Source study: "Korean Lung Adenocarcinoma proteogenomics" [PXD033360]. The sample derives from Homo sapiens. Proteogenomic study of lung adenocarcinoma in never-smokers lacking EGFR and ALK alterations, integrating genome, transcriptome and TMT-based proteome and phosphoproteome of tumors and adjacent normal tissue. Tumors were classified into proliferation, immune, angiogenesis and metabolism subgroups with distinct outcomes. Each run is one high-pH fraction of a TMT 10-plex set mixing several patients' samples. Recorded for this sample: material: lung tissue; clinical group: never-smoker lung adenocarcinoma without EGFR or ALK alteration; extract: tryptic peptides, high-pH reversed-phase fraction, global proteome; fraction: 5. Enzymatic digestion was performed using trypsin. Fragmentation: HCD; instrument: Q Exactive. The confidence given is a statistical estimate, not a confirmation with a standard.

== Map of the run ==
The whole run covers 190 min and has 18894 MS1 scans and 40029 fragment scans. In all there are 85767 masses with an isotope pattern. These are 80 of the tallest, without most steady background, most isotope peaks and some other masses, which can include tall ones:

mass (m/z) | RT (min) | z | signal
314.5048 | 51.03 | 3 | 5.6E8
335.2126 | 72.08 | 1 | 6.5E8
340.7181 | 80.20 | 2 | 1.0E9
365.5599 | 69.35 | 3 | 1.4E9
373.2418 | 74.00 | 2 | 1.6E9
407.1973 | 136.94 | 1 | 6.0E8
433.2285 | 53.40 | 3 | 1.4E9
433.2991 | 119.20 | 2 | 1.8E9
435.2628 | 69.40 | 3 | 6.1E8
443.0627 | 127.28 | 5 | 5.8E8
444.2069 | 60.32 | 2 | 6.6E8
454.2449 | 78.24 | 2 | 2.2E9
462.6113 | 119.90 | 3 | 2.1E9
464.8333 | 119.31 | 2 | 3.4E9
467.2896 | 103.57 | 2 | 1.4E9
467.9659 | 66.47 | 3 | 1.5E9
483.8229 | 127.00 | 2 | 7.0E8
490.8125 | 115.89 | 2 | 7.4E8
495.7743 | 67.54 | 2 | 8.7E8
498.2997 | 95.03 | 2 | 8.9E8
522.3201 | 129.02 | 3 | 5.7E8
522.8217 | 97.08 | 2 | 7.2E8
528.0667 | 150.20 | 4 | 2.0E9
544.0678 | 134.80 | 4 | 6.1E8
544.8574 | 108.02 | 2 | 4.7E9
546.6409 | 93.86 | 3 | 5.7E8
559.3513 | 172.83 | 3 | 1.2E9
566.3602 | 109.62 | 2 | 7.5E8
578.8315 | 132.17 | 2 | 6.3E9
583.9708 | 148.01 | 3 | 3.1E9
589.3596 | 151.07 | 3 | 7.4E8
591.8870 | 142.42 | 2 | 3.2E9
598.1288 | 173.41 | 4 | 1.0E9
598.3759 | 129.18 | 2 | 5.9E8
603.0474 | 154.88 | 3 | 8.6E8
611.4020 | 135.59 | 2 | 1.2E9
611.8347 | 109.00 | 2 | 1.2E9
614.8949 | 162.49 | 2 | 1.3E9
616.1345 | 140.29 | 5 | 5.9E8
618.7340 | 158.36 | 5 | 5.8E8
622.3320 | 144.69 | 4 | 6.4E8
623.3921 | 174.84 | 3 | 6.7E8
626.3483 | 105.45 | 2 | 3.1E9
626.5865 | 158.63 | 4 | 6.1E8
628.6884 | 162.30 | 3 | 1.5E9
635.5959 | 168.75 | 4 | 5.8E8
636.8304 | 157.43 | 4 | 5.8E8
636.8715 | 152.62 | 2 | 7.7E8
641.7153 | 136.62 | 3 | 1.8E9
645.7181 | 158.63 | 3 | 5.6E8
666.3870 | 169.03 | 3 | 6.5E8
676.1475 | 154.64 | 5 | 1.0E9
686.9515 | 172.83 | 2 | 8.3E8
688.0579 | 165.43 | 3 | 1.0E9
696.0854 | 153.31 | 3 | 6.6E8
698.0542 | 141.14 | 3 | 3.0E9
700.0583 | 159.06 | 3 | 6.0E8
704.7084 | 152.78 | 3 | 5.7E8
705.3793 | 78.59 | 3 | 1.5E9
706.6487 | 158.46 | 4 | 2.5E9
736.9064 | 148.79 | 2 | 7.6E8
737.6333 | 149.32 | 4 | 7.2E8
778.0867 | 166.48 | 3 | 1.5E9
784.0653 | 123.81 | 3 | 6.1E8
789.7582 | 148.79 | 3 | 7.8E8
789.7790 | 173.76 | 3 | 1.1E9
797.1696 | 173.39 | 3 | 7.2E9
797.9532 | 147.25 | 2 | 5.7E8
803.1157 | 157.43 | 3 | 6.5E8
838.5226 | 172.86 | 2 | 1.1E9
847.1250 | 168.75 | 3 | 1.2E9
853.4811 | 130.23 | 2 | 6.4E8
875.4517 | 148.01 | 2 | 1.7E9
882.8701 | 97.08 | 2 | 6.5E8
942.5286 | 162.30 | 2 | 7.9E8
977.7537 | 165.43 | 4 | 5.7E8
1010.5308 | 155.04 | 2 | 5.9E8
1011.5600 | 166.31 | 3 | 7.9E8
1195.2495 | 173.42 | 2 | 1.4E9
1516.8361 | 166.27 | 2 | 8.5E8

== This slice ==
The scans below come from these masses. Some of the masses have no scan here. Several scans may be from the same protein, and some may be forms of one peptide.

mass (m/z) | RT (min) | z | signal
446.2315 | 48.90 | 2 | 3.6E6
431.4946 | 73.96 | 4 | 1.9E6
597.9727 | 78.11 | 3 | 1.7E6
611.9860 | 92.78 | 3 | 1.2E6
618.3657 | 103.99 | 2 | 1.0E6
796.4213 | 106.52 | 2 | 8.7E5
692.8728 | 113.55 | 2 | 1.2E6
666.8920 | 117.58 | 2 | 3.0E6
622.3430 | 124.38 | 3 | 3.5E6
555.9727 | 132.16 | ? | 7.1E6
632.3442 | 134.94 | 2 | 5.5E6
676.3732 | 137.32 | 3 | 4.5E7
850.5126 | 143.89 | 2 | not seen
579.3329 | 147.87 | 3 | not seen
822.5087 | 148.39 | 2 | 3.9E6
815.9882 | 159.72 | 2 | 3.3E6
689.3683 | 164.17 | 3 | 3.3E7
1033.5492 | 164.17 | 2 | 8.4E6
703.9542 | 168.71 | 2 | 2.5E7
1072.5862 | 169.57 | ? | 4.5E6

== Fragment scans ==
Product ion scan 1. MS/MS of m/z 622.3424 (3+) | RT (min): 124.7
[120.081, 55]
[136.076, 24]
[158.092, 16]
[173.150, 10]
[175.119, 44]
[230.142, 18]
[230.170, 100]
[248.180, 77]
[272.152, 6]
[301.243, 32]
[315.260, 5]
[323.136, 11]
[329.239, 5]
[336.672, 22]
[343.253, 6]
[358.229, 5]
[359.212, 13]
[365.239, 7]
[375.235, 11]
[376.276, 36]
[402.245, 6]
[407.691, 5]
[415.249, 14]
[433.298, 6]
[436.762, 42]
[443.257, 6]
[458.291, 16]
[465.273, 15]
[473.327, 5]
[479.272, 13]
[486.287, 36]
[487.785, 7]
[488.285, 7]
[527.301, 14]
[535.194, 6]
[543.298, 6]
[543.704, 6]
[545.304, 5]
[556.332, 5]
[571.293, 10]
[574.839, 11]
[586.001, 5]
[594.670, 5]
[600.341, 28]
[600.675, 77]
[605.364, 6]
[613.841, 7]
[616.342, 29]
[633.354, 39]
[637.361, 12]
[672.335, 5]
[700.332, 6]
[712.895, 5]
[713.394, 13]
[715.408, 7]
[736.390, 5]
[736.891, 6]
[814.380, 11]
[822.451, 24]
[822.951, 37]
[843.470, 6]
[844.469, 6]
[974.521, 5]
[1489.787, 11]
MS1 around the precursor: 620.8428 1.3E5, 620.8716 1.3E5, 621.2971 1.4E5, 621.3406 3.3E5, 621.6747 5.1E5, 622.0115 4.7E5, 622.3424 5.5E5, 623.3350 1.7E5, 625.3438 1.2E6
Peak identities: 175.119 y1 +R, 545.304 y4 +EQL, 616.342 y5 +A, 715.408 y6 +V, 843.470 y7 +Q, 358.229 b2 +(+229.16)-AG, 415.249 b3 +G, 486.287 b4 +A, 633.354 b5 +F, 158.092 y1-NH3, 458.291 a4, 605.364 a5, 600.675 parent-CH4SO+++, 120.081 immonium F, 230.170 tag ion, 844.469 y7 isotope
Plausible peptides: {"(+229.16)-AGGAFLM(+15.99)AGQVAEQLR isolated at M+1": "fairly confident"}

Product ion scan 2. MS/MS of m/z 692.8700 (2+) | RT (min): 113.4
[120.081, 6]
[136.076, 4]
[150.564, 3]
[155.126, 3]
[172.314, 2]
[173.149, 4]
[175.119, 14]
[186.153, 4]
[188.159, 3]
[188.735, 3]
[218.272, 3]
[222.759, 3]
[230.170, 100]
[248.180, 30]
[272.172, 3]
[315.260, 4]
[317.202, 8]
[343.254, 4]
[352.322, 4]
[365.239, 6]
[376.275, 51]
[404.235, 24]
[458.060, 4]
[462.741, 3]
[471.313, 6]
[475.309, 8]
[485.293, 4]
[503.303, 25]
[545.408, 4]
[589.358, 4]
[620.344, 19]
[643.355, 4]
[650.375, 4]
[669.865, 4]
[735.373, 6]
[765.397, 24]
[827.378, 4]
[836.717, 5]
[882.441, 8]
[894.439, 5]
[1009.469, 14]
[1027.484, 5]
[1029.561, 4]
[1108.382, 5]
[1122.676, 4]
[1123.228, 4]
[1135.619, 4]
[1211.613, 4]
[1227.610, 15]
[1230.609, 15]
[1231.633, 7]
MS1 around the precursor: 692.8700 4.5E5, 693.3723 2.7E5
Peak identities: 376.275 y1 +K(+229.16), 620.344 y3 +ED, 735.373 y4 +D, 882.441 y5 +F, 317.202 b1 +(+229.16)-S, 404.235 b2 +S, 503.303 b3 +V, 650.375 b4 +F, 765.397 b5 +D, 894.439 b6 +E, 1009.469 b7 +D, 485.293 b3-H2O, 475.309 a3, 120.081 immonium F, 230.170 tag ion
Plausible peptides: {"(+229.16)-SSVFDEDK(+229.16)": "confident"}

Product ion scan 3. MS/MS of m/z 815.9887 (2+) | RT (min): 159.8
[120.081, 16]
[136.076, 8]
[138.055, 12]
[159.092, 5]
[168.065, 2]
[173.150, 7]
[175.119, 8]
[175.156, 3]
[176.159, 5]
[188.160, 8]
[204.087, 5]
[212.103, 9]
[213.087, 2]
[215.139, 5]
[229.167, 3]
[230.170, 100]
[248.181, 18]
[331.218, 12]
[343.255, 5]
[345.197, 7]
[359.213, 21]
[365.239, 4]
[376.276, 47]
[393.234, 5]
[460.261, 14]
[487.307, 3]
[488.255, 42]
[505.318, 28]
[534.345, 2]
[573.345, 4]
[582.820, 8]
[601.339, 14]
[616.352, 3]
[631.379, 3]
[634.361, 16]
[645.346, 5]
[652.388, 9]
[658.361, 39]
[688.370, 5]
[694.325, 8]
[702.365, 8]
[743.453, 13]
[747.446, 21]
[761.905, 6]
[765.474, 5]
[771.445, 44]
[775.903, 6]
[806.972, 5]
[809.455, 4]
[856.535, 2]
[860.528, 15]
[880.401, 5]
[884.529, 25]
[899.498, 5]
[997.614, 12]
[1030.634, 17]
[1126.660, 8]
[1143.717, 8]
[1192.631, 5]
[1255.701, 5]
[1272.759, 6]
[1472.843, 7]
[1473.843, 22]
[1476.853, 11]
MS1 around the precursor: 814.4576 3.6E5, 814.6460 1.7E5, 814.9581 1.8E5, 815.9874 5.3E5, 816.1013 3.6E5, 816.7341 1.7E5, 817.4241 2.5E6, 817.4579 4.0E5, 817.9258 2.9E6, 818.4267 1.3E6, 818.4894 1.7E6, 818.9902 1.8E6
Peak identities: 376.276 y1 +K(+229.16), 505.318 y2 +E, 634.361 y3 +E, 747.446 y4 +L, 860.528 y5 +I, 487.307 y6++ +L, 1030.634 y7 +G, 1143.717 y8 +L, 1272.759 y9 +E, 359.213 b1 +(+229.16)-E, 488.255 b2 +E, 601.339 b3 +L, 658.361 b4 +G, 771.445 b5 +L, 884.529 b6 +I, 997.614 b7 +L, 1126.660 b8 +E, 1255.701 b9 +E, 616.352 y3-H2O, 331.218 a1, 460.261 a2, 573.345 a3, 743.453 a5, 856.535 a6, 230.170 tag ion
Plausible peptides: {"(+229.16)-EELGLILEEK(+229.16)": "confident"}

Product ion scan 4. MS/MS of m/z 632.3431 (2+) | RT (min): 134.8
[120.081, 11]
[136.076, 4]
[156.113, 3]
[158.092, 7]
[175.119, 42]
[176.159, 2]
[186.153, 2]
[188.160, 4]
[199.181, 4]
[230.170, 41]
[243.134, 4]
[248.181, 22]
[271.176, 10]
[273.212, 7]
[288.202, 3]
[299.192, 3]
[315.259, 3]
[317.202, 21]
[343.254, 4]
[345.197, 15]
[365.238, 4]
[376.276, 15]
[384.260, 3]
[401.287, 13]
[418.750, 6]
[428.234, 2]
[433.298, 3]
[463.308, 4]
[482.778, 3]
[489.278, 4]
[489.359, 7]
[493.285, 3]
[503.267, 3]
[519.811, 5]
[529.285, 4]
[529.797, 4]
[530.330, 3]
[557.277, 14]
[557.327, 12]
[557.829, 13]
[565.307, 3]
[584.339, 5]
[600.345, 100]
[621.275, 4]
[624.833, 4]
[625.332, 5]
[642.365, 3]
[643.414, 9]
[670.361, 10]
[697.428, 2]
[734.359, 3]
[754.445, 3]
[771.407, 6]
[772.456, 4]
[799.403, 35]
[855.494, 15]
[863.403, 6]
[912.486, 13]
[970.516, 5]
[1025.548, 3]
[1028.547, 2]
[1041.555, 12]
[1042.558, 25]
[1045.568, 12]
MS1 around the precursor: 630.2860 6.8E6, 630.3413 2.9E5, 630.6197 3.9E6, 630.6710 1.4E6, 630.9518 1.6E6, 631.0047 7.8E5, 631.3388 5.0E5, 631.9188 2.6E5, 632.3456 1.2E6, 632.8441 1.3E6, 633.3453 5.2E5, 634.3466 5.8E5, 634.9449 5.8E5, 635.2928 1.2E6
Peak identities: 175.119 y1 +R, 288.202 y2 +L, 401.287 y3 +L, 530.330 y4 +E, 643.414 y5 +L, 772.456 y6 +E, 345.197 b1 +(+229.16)-D, 621.275 b3 +M(+15.99)E, 734.359 b4 +L, 863.403 b5 +E, 158.092 y1-NH3, 271.176 y2-NH3, 384.260 y3-NH3, 754.445 y6-H2O, 855.494 y7-CH4SO, 428.234 b2-CH4SO, 557.277 b3-CH4SO, 670.361 b4-CH4SO, 799.403 b5-CH4SO, 912.486 b6-CH4SO, 317.202 a1, 600.345 parent-CH4SO++, 230.170 tag ion
Plausible peptides: {"(+229.16)-DM(+15.99)ELELLR": "confident"}

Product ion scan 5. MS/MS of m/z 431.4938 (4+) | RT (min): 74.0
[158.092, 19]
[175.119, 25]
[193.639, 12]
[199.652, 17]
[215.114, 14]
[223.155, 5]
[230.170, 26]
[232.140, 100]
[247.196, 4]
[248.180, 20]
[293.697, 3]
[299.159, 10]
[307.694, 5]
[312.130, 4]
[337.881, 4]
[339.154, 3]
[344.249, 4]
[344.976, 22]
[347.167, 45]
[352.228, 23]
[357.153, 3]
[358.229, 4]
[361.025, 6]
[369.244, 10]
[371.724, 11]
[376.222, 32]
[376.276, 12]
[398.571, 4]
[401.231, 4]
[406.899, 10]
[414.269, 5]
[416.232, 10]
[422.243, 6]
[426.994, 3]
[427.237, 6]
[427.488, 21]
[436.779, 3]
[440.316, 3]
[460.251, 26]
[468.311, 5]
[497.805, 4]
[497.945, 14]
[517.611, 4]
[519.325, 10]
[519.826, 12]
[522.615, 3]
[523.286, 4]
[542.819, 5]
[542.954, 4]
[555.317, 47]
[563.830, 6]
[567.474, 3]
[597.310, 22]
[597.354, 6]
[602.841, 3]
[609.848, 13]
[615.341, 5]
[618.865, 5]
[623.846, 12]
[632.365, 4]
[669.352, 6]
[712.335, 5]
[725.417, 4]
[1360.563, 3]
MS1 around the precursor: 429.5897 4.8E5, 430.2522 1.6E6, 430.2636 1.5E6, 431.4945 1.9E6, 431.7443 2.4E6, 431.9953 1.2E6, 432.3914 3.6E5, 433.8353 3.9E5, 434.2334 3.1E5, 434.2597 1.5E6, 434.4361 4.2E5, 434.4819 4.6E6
Peak identities: 175.119 y1 +R, 232.140 y2 +G, 347.167 y3 +N(+0.98), 460.251 y4 +I, 597.310 y5 +H, 299.159 y5++, 712.335 y6 +D, 669.352 y11++, 193.639 b1++ +(+229.16)-R, 307.694 b3++ +VE, 371.724 b4++ +Q, 337.881 b6+++ +IR, 563.830 b7++ +D, 376.222 b7+++, 632.365 b8++ +H, 497.945 b10+++ +IN(+0.98), 158.092 y1-NH3, 215.114 y2-NH3, 468.311 b2-NH3, 597.354 b3-NH3, 725.417 b4-NH3, 497.805 b6-NH3++, 555.317 b7-NH3++, 623.846 b8-NH3++, 426.994 parent-H2O++++, 427.237 parent-NH3++++, 230.170 tag ion
Plausible peptides: {"(+229.16)-RVEQIRDHIN(+0.98)GR": "confident"}

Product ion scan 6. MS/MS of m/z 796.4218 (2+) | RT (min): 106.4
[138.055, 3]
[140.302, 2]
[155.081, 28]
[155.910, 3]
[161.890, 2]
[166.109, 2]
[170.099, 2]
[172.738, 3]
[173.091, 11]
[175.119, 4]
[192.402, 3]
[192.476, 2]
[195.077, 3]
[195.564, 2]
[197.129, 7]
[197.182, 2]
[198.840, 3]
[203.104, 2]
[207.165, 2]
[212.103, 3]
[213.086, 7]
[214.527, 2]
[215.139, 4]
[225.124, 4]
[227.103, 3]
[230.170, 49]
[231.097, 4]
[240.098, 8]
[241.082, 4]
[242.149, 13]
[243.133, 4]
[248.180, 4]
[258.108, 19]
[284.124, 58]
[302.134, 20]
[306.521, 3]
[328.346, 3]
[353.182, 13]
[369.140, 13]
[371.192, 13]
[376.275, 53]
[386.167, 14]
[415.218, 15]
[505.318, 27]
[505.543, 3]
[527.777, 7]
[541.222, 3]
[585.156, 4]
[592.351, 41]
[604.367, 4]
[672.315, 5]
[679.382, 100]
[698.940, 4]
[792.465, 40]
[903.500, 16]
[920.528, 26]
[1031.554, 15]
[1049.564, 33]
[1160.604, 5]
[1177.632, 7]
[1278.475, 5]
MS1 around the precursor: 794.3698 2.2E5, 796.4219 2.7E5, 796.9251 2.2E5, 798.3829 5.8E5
Peak identities: 376.275 y1 +K(+229.16), 505.318 y2 +E, 592.351 y3 +S, 679.382 y4 +S, 792.465 y5 +L, 920.528 y6 +Q, 1049.564 y7 +E, 1177.632 y8 +Q, 173.091 b2 +AT, 302.134 b3 +E, 415.218 b4 +L, 672.315 b6 +QE, 903.500 y6-NH3, 1031.554 y7-H2O, 1160.604 y8-NH3, 155.081 b2-H2O, 284.124 b3-H2O, 203.104 int. TE-CO, 213.086 int. TE-H2O, 215.139 int. EL-CO, 225.124 int. EL-H2O, 231.097 int. TE, 240.098 int. QE-H2O, 242.149 int. LQ, 243.133 int. EL, 258.108 int. QE, 353.182 int. ELQ-H2O, 371.192 int. ELQ, 386.167 int. QEQ, 230.170 tag ion
Plausible peptides: {"ATELQEQLSSEK(+229.16)": "confident"}

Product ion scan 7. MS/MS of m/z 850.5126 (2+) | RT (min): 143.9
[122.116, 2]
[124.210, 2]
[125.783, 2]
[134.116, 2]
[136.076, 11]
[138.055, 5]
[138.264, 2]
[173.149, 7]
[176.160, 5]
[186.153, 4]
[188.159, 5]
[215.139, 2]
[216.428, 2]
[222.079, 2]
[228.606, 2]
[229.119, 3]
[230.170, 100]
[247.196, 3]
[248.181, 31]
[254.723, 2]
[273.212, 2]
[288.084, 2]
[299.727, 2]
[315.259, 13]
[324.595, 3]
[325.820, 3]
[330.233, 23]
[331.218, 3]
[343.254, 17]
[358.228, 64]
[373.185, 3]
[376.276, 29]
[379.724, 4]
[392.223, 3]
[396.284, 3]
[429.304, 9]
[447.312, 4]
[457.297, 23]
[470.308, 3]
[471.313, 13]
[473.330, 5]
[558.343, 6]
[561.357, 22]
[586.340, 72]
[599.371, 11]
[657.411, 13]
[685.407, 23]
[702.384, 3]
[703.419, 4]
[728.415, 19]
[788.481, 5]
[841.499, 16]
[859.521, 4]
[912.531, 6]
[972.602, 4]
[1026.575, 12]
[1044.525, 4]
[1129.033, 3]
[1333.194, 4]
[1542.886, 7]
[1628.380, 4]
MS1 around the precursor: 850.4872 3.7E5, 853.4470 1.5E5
Peak identities: 376.276 y1 +K(+229.16), 561.357 y3 +GQ, 788.481 y5 +NI, 859.521 y6 +A, 972.602 y7 +L, 343.254 b1 +(+229.16)-L, 471.313 b2 +Q, 599.371 b3 +Q, 728.415 b4 +E, 841.499 b5 +L, 912.531 b6 +A, 1026.575 b7 +N, 657.411 y4-NH3, 315.259 a1, 230.170 tag ion
Plausible peptides: {"(+229.16)-LQQELANIGQK(+229.16)": "confident"}

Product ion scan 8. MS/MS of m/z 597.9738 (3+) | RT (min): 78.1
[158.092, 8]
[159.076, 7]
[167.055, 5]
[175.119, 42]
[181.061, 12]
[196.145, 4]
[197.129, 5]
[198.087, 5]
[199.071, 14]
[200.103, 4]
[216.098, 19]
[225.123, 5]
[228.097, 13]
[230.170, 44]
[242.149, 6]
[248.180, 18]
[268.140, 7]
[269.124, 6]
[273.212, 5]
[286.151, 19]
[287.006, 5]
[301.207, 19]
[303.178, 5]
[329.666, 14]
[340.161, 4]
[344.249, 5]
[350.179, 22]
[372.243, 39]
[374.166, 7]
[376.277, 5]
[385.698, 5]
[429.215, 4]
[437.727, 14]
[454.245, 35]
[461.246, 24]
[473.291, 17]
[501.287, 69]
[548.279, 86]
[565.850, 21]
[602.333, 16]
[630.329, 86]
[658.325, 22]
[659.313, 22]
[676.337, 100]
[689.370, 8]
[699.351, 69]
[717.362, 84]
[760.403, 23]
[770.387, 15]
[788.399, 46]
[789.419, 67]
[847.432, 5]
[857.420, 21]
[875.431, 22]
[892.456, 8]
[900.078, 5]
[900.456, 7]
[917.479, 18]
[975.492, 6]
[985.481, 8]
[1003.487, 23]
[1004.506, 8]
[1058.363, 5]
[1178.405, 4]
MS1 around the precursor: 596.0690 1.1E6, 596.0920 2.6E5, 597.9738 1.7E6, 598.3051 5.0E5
Peak identities: 175.119 y1 +R, 303.178 y2 +Q, 461.246 y4 +SA, 548.279 y5 +S, 676.337 y6 +Q, 789.419 y7 +I, 917.479 y8 +Q, 1004.506 y9 +S, 301.207 b1 +(+229.16)-A, 372.243 b2 +A, 501.287 b3 +E, 630.329 b4 +E, 717.362 b5 +S, 788.399 b6 +A, 875.431 b7 +S, 1003.487 b8 +Q, 158.092 y1-NH3, 286.151 y2-NH3, 658.325 y6-H2O, 659.313 y6-NH3, 329.666 y6-H2O++, 900.456 y8-NH3, 699.351 b5-H2O, 770.387 b6-H2O, 857.420 b7-H2O, 985.481 b8-H2O, 273.212 a1, 344.249 a2, 473.291 a3, 602.333 a4, 689.370 a5, 760.403 a6, 847.432 a7, 975.492 a8, 159.076 int. SA, 198.087 int. SQ-H2O, 200.103 int. AQ, 216.098 int. SQ, 242.149 int. QI, 374.166 int. SASQ, 230.170 tag ion
Plausible peptides: {"(+229.16)-AAEESASQIQSSAQR": "confident"}

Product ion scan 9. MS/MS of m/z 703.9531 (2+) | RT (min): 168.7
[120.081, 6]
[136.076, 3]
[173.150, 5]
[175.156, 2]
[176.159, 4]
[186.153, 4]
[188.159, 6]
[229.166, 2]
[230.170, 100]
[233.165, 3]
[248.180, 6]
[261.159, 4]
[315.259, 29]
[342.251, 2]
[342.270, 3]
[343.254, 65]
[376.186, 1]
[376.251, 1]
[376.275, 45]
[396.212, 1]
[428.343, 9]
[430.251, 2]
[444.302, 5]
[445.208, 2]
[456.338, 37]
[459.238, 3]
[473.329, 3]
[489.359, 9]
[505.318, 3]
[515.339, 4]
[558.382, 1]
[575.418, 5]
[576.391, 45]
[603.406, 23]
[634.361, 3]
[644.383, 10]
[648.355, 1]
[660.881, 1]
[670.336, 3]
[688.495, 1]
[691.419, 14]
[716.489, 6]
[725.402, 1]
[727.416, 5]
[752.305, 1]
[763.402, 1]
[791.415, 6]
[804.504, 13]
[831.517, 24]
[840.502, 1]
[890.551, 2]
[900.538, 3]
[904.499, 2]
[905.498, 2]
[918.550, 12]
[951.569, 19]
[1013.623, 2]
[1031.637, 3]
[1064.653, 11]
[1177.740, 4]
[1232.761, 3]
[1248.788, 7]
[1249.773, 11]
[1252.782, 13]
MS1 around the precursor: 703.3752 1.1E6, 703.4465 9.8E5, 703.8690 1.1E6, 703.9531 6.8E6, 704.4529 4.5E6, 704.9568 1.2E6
Peak identities: 376.275 y1 +K(+229.16), 489.359 y2 +I, 576.391 y3 +S, 691.419 y4 +D, 804.504 y5 +L, 951.569 y6 +F, 1064.653 y7 +I, 343.254 b1 +(+229.16)-L, 456.338 b2 +I, 603.406 b3 +F, 716.489 b4 +L, 831.517 b5 +D, 918.550 b6 +S, 1031.637 b7 +I, 558.382 y3-H2O, 900.538 b6-H2O, 1013.623 b7-H2O, 315.259 a1, 428.343 a2, 688.495 a4, 890.551 a6, 233.165 int. IF-CO, 261.159 int. IF, 376.186 int. FLD, 120.081 immonium F, 230.170 tag ion
Plausible peptides: {"(+229.16)-LIFLDSIK(+229.16)": "confident"}

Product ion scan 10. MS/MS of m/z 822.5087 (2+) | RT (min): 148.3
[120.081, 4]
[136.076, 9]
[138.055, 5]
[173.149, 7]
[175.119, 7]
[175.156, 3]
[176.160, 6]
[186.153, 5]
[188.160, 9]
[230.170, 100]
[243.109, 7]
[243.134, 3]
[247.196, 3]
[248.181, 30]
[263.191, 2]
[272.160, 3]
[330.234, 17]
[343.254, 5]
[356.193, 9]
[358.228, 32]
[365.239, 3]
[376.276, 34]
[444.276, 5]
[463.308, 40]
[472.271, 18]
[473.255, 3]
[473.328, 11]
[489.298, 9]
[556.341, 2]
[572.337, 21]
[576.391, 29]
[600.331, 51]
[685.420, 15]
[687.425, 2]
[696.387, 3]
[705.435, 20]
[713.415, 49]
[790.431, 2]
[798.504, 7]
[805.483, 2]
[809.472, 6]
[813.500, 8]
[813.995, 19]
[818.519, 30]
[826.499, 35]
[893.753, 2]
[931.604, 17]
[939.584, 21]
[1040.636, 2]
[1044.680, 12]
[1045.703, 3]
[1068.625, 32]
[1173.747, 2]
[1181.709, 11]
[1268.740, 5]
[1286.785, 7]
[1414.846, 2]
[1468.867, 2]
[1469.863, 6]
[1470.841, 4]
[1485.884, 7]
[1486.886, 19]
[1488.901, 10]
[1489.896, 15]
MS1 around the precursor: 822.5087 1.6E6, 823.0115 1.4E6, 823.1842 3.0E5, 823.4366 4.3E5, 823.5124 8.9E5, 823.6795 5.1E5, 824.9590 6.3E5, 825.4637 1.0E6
Peak identities: 376.276 y1 +K(+229.16), 463.308 y2 +S, 576.391 y3 +I, 705.435 y4 +E, 818.519 y5 +L, 931.604 y6 +I, 1044.680 y7 +L, 1286.785 y9 +NQ, 358.228 b1 +(+229.16)-Q, 472.271 b2 +N, 600.331 b3 +Q, 713.415 b4 +L, 826.499 b5 +I, 939.584 b6 +L, 1068.625 b7 +E, 1181.709 b8 +I, 1268.740 b9 +S, 687.425 y4-H2O, 696.387 b4-NH3, 809.472 b5-NH3, 330.234 a1, 444.276 a2, 572.337 a3, 685.420 a4, 798.504 a5, 1040.636 a7, 813.500 parent-H2O++, 813.995 parent-NH3++, 243.109 int. NQ, 243.134 int. LE, 356.193 int. NQL, 230.170 tag ion
Plausible peptides: {"(+229.16)-QNQLILEISK(+229.16)": "confident"}

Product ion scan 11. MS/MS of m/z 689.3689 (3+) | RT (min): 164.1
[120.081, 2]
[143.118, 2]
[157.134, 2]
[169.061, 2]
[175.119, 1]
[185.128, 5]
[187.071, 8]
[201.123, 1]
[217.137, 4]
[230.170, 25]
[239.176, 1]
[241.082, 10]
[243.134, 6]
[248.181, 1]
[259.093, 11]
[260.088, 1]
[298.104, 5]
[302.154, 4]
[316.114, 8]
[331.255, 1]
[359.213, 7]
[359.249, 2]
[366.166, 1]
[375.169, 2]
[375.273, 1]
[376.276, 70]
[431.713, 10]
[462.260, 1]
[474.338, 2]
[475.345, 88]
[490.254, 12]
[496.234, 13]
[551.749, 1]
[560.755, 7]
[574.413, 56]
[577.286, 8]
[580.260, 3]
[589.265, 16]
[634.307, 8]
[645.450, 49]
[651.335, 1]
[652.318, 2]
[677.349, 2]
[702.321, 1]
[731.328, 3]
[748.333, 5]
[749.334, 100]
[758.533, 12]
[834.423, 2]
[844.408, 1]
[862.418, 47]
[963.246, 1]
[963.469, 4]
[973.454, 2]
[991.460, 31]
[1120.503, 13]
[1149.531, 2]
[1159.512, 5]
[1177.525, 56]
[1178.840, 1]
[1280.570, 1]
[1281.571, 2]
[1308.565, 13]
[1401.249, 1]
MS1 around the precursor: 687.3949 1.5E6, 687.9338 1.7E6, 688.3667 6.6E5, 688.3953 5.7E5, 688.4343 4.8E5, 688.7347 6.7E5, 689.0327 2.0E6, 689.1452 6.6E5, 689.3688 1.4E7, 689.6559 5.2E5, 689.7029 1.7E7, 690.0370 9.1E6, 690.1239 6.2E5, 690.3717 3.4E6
Peak identities: 376.276 y1 +K(+229.16), 475.345 y2 +V, 574.413 y3 +V, 645.450 y4 +A, 758.533 y5 +L, 359.213 b1 +(+229.16)-E, 490.254 b2 +M, 577.286 b3 +S, 634.307 b4 +G, 749.334 b5 +D, 862.418 b6 +L, 991.460 b7 +E, 1120.503 b8 +E, 1177.525 b9 +G, 1308.565 b10 +M, 359.249 y1-NH3, 731.328 b5-H2O, 844.408 b6-H2O, 973.454 b7-H2O, 1159.512 b9-H2O, 462.260 a2, 834.423 a6, 963.469 a7, 1149.531 a9, 1280.570 a10, 157.134 int. LA-CO, 169.061 int. EG-H2O, 185.128 int. LA, 187.071 int. EG, 241.082 int. EE-H2O, 243.134 int. LE, 259.093 int. EE, 260.088 int. SGD, 298.104 int. EEG-H2O, 302.154 int. GML, 316.114 int. EEG, 230.170 tag ion, 1281.571 a10 isotope
Plausible peptides: {"(+229.16)-EMSGDLEEGMLAVVK(+229.16)": "confident"}

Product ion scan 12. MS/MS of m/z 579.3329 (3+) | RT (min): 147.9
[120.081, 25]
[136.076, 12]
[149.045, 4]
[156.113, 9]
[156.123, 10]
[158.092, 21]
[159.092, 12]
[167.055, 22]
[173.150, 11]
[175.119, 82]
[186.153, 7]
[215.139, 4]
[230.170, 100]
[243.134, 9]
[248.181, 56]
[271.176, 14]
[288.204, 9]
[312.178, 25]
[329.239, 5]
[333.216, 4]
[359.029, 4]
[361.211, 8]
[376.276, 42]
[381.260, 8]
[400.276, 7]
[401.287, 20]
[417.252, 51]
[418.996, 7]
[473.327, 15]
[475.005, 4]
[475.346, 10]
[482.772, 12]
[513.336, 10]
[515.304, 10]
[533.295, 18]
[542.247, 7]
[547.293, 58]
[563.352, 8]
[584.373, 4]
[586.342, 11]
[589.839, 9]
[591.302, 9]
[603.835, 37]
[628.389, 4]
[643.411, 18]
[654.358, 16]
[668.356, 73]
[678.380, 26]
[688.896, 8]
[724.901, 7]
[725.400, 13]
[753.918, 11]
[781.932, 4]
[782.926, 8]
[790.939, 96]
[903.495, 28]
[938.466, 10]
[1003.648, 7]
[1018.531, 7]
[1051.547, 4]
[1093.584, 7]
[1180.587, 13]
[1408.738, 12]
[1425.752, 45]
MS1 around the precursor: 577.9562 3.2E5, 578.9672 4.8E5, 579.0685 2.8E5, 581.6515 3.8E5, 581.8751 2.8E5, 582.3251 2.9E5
Relative to scan 4, this peptide measures about 472.31 Da heavier. Shared peaks include that scan's y1, y2, y3 and y5. Shifted by that mass: that scan's b3 to 1093.584 (b5 here).
Peak identities: 175.119 y1 +R, 288.204 y2 +L, 401.287 y3 +L, 643.411 y5 +LE, 903.495 y7 +ME, 1018.531 y8 +D, 361.211 b1 +(+229.16)-M, 417.252 b3++ +K(+229.16)D, 482.772 b4++ +M, 1093.584 b5 +E, 547.293 b5++, 603.835 b6++ +L, 668.356 b7++ +E, 724.901 b8++ +L, 158.092 y1-NH3, 271.176 y2-NH3, 333.216 a1, 230.170 tag ion
Plausible peptides: {"(+229.16)-MK(+229.16)DMELELLR": "confident"}

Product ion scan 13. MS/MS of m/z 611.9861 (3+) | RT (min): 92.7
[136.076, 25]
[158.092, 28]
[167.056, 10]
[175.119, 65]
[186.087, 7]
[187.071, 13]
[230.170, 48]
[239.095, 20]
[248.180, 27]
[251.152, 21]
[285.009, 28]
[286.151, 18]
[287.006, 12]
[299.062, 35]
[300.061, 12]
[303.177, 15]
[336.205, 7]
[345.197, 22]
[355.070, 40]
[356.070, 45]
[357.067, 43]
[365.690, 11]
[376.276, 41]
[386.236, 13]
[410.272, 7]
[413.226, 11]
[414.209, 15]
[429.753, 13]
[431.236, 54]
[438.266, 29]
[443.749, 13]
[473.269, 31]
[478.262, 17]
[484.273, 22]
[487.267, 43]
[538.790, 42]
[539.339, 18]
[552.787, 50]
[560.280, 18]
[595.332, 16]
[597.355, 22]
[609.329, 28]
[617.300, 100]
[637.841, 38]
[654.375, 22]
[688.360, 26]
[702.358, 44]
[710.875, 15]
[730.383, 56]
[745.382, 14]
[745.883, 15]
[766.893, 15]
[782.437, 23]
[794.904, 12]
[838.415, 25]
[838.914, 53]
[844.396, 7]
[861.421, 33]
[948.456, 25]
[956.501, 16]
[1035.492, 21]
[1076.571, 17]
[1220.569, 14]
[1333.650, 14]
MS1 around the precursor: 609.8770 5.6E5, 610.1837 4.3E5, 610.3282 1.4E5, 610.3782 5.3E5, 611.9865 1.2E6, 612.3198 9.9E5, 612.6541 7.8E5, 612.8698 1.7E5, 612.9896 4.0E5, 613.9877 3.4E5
Peak identities: 175.119 y1 +R, 303.177 y3 +GA, 431.236 y4 +Q, 560.280 y5 +E, 617.300 y6 +G, 730.383 y7 +L, 861.421 y8 +M, 948.456 y9 +S, 1035.492 y10 +S, 1220.569 y12 +GQ, 1333.650 y13 +L, 745.382 y14++ +R, 345.197 b1 +(+229.16)-D, 251.152 b2++ +R, 336.205 b4++ +LG, 443.749 b6++ +QS, 487.267 b7++ +S, 552.787 b8++ +M, 609.329 b9++ +L, 637.841 b10++ +G, 702.358 b11++ +E, 794.904 b13++ +QG, 158.092 y1-NH3, 286.151 y3-NH3, 413.226 y4-H2O, 414.209 y4-NH3, 844.396 y8-NH3, 484.273 b2-NH3, 597.355 b3-NH3, 654.375 b4-NH3, 782.437 b5-NH3, 956.501 b7-NH3, 478.262 b7-H2O++, 186.087 int. GQ, 187.071 int. GE, 230.170 tag ion, 745.883 y14++ isotope
Plausible peptides: {"(+229.16)-DRLGQSSMLGEQGAR": "confident"}

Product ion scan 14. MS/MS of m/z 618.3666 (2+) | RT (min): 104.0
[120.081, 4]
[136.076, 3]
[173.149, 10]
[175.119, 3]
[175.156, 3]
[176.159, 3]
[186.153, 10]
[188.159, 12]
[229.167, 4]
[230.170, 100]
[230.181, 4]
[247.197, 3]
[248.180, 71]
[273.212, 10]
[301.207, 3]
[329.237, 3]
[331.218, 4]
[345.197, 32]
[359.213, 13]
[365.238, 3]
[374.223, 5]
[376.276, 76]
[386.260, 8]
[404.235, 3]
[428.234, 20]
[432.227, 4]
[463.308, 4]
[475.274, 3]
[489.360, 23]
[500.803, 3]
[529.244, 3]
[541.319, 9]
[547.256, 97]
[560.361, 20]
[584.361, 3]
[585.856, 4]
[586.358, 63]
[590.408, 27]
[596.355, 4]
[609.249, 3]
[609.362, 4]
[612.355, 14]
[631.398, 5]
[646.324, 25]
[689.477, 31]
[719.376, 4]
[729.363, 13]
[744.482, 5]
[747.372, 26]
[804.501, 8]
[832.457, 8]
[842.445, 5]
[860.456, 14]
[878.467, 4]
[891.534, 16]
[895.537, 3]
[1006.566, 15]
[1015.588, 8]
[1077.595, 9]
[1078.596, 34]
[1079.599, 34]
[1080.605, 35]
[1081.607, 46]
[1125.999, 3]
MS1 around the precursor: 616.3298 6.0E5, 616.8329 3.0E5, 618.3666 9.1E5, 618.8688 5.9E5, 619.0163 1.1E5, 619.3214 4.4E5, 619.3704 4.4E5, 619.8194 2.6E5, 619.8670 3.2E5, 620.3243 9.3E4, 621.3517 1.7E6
Peak identities: 376.276 y1 +K(+229.16), 489.360 y2 +L, 590.408 y3 +T, 689.477 y4 +V, 804.501 y5 +D, 891.534 y6 +S, 345.197 b1 +(+229.16)-D, 432.227 b2 +S, 547.256 b3 +D, 646.324 b4 +V, 747.372 b5 +T, 860.456 b6 +L, 529.244 b3-H2O, 729.363 b5-H2O, 842.445 b6-H2O, 404.235 a2, 719.376 a5, 832.457 a6, 609.362 parent-H2O++, 230.170 tag ion
Plausible peptides: {"(+229.16)-DSDVTLK(+229.16)": "confident"}

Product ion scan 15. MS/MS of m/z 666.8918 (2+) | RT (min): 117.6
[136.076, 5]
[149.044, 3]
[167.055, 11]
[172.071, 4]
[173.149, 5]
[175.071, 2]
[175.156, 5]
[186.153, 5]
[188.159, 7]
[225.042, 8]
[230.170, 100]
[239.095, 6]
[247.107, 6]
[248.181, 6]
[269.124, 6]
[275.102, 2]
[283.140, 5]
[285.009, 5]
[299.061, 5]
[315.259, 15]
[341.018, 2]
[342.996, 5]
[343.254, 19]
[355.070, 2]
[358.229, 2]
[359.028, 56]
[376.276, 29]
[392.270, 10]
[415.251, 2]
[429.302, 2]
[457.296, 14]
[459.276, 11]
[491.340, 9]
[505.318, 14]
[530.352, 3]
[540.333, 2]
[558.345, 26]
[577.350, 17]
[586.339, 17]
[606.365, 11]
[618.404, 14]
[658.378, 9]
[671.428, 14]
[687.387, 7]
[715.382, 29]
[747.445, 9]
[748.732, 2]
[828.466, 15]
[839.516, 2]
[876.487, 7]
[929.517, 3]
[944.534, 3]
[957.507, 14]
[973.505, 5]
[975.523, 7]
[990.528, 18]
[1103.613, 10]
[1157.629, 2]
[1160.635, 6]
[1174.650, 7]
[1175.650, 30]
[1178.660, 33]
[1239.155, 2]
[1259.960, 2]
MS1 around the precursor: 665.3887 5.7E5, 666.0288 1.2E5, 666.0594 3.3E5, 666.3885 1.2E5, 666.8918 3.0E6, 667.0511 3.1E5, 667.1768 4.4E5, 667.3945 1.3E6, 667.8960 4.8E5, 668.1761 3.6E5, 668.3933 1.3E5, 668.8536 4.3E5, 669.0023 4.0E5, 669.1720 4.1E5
Peak identities: 376.276 y1 +K(+229.16), 505.318 y2 +E, 618.404 y3 +I, 747.445 y4 +E, 876.487 y5 +E, 990.528 y6 +N, 343.254 b1 +(+229.16)-L, 457.296 b2 +N, 586.339 b3 +E, 715.382 b4 +E, 828.466 b5 +I, 957.507 b6 +E, 973.505 y6-NH3, 315.259 a1, 429.302 a2, 558.345 a3, 687.387 a4, 929.517 a6, 658.378 parent-NH3++, 230.170 tag ion
Plausible peptides: {"(+229.16)-LNEEIEK(+229.16)": "tentative", "(+229.16)-LNEELEK(+229.16)": "tentative"}
Leucine and isoleucine cannot be told apart here.
Probably mixed in: (+229.16)-GATVLPANTPGNVGSGK(+229.16) (3+, m/z 666.72): 358.229 b2, 459.276 b3, 577.350 y4, 671.428 b5, 839.516 b7, 944.534 y8

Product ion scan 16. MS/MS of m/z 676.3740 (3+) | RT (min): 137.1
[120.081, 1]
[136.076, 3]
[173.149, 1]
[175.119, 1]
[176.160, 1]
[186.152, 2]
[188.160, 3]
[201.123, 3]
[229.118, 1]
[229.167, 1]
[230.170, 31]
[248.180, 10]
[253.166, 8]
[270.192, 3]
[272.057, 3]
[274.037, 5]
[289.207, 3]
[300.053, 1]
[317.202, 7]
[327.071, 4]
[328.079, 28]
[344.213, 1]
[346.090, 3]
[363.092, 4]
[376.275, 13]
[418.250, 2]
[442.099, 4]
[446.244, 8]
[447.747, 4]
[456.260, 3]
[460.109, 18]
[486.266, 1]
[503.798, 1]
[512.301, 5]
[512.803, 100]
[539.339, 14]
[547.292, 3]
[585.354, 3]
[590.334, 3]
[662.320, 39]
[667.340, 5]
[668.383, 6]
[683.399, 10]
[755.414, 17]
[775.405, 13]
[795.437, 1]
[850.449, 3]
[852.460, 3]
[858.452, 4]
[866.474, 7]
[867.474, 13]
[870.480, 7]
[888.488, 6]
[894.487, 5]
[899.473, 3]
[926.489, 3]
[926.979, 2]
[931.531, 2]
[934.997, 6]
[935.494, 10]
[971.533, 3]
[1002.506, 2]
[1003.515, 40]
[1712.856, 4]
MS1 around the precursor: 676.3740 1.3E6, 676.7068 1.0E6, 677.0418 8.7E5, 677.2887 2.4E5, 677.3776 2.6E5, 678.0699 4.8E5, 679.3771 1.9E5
Peak identities: 376.275 y1 +K(+229.16), 539.339 y2 +Y, 668.383 y3 +E, 755.414 y4 +S, 456.260 y5++ +R, 512.803 y6++ +I, 683.399 y9++ +LLD, 317.202 b1 +(+229.16)-S, 446.244 b2 +E, 547.292 b3 +T, 662.320 b4 +D, 775.405 b5 +L, 888.488 b6 +L, 1003.515 b7 +D, 894.487 y5-NH3, 447.747 y5-NH3++, 503.798 y6-H2O++, 870.480 b6-H2O, 289.207 a1, 418.250 a2, 201.123 int. DL-CO, 229.118 int. DL, 270.192 int. IR, 486.266 int. IRSE, 136.076 immonium Y, 230.170 tag ion
Plausible peptides: {"(+229.16)-SETDLLDIRSEYK(+229.16)": "confident"}

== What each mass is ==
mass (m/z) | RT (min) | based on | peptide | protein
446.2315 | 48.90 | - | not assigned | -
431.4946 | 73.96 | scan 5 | (+229.16)-RVEQIRDHIN(+0.98)GR | LAMB3
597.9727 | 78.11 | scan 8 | (+229.16)-AAEESASQIQSSAQR | LAMB3
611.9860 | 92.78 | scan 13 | (+229.16)-DRLGQSSMLGEQGAR | LAMB3
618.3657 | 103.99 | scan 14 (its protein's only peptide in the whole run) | (+229.16)-DSDVTLK(+229.16) | EHMT1 (rests on one peptide)
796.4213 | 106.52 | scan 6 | ATELQEQLSSEK(+229.16) | AKAP9
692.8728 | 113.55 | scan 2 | (+229.16)-SSVFDEDK(+229.16) | AKAP9
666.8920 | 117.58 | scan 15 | (+229.16)-LNEEIEK(+229.16) (I or L uncertain) | AKAP9 (or a close relative)
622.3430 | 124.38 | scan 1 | (+229.16)-AGGAFLM(+15.99)AGQVAEQLR isolated at M+1 | LAMB3
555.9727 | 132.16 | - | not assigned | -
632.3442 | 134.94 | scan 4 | (+229.16)-DM(+15.99)ELELLR | LAMB3
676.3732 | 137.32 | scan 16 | (+229.16)-SETDLLDIRSEYK(+229.16) | ANXA11
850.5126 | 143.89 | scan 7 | (+229.16)-LQQELANIGQK(+229.16) | AKAP9
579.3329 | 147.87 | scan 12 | (+229.16)-MK(+229.16)DMELELLR | LAMB3
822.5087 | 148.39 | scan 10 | (+229.16)-QNQLILEISK(+229.16) | AKAP9
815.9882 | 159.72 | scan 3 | (+229.16)-EELGLILEEK(+229.16) | AKAP9
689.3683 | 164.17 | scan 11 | (+229.16)-EMSGDLEEGMLAVVK(+229.16) | ANXA11
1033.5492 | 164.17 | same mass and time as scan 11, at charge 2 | (+229.16)-EMSGDLEEGMLAVVK(+229.16) | ANXA11
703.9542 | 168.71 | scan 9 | (+229.16)-LIFLDSIK(+229.16) | AKAP9
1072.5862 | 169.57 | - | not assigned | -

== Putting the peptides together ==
- Scans 1, 4, 5, 8, 12 and 13: 6 peptides of Laminin subunit beta-3 (LAMB3, Q13751). These scans cover residues 825-840, 855-869, 1090-1104, 1126-1135 and 1153-1164 of its 1172 residues.
- Scans 2, 3, 6, 7, 9, 10 and 15: 7 peptides of A-kinase anchor protein 9 (AKAP9, Q99996). These scans cover residues 514-523, 692-701, 803-810, 839-845, 914-921, 2359-2369 and 3147-3158 of its 3907 residues. 1 of the peptides could also come from a close relative.
- Scans 11 and 16: 2 peptides of Annexin A11 (ANXA11, P50995). These scans cover residues 413-427 and 462-474 of its 505 residues.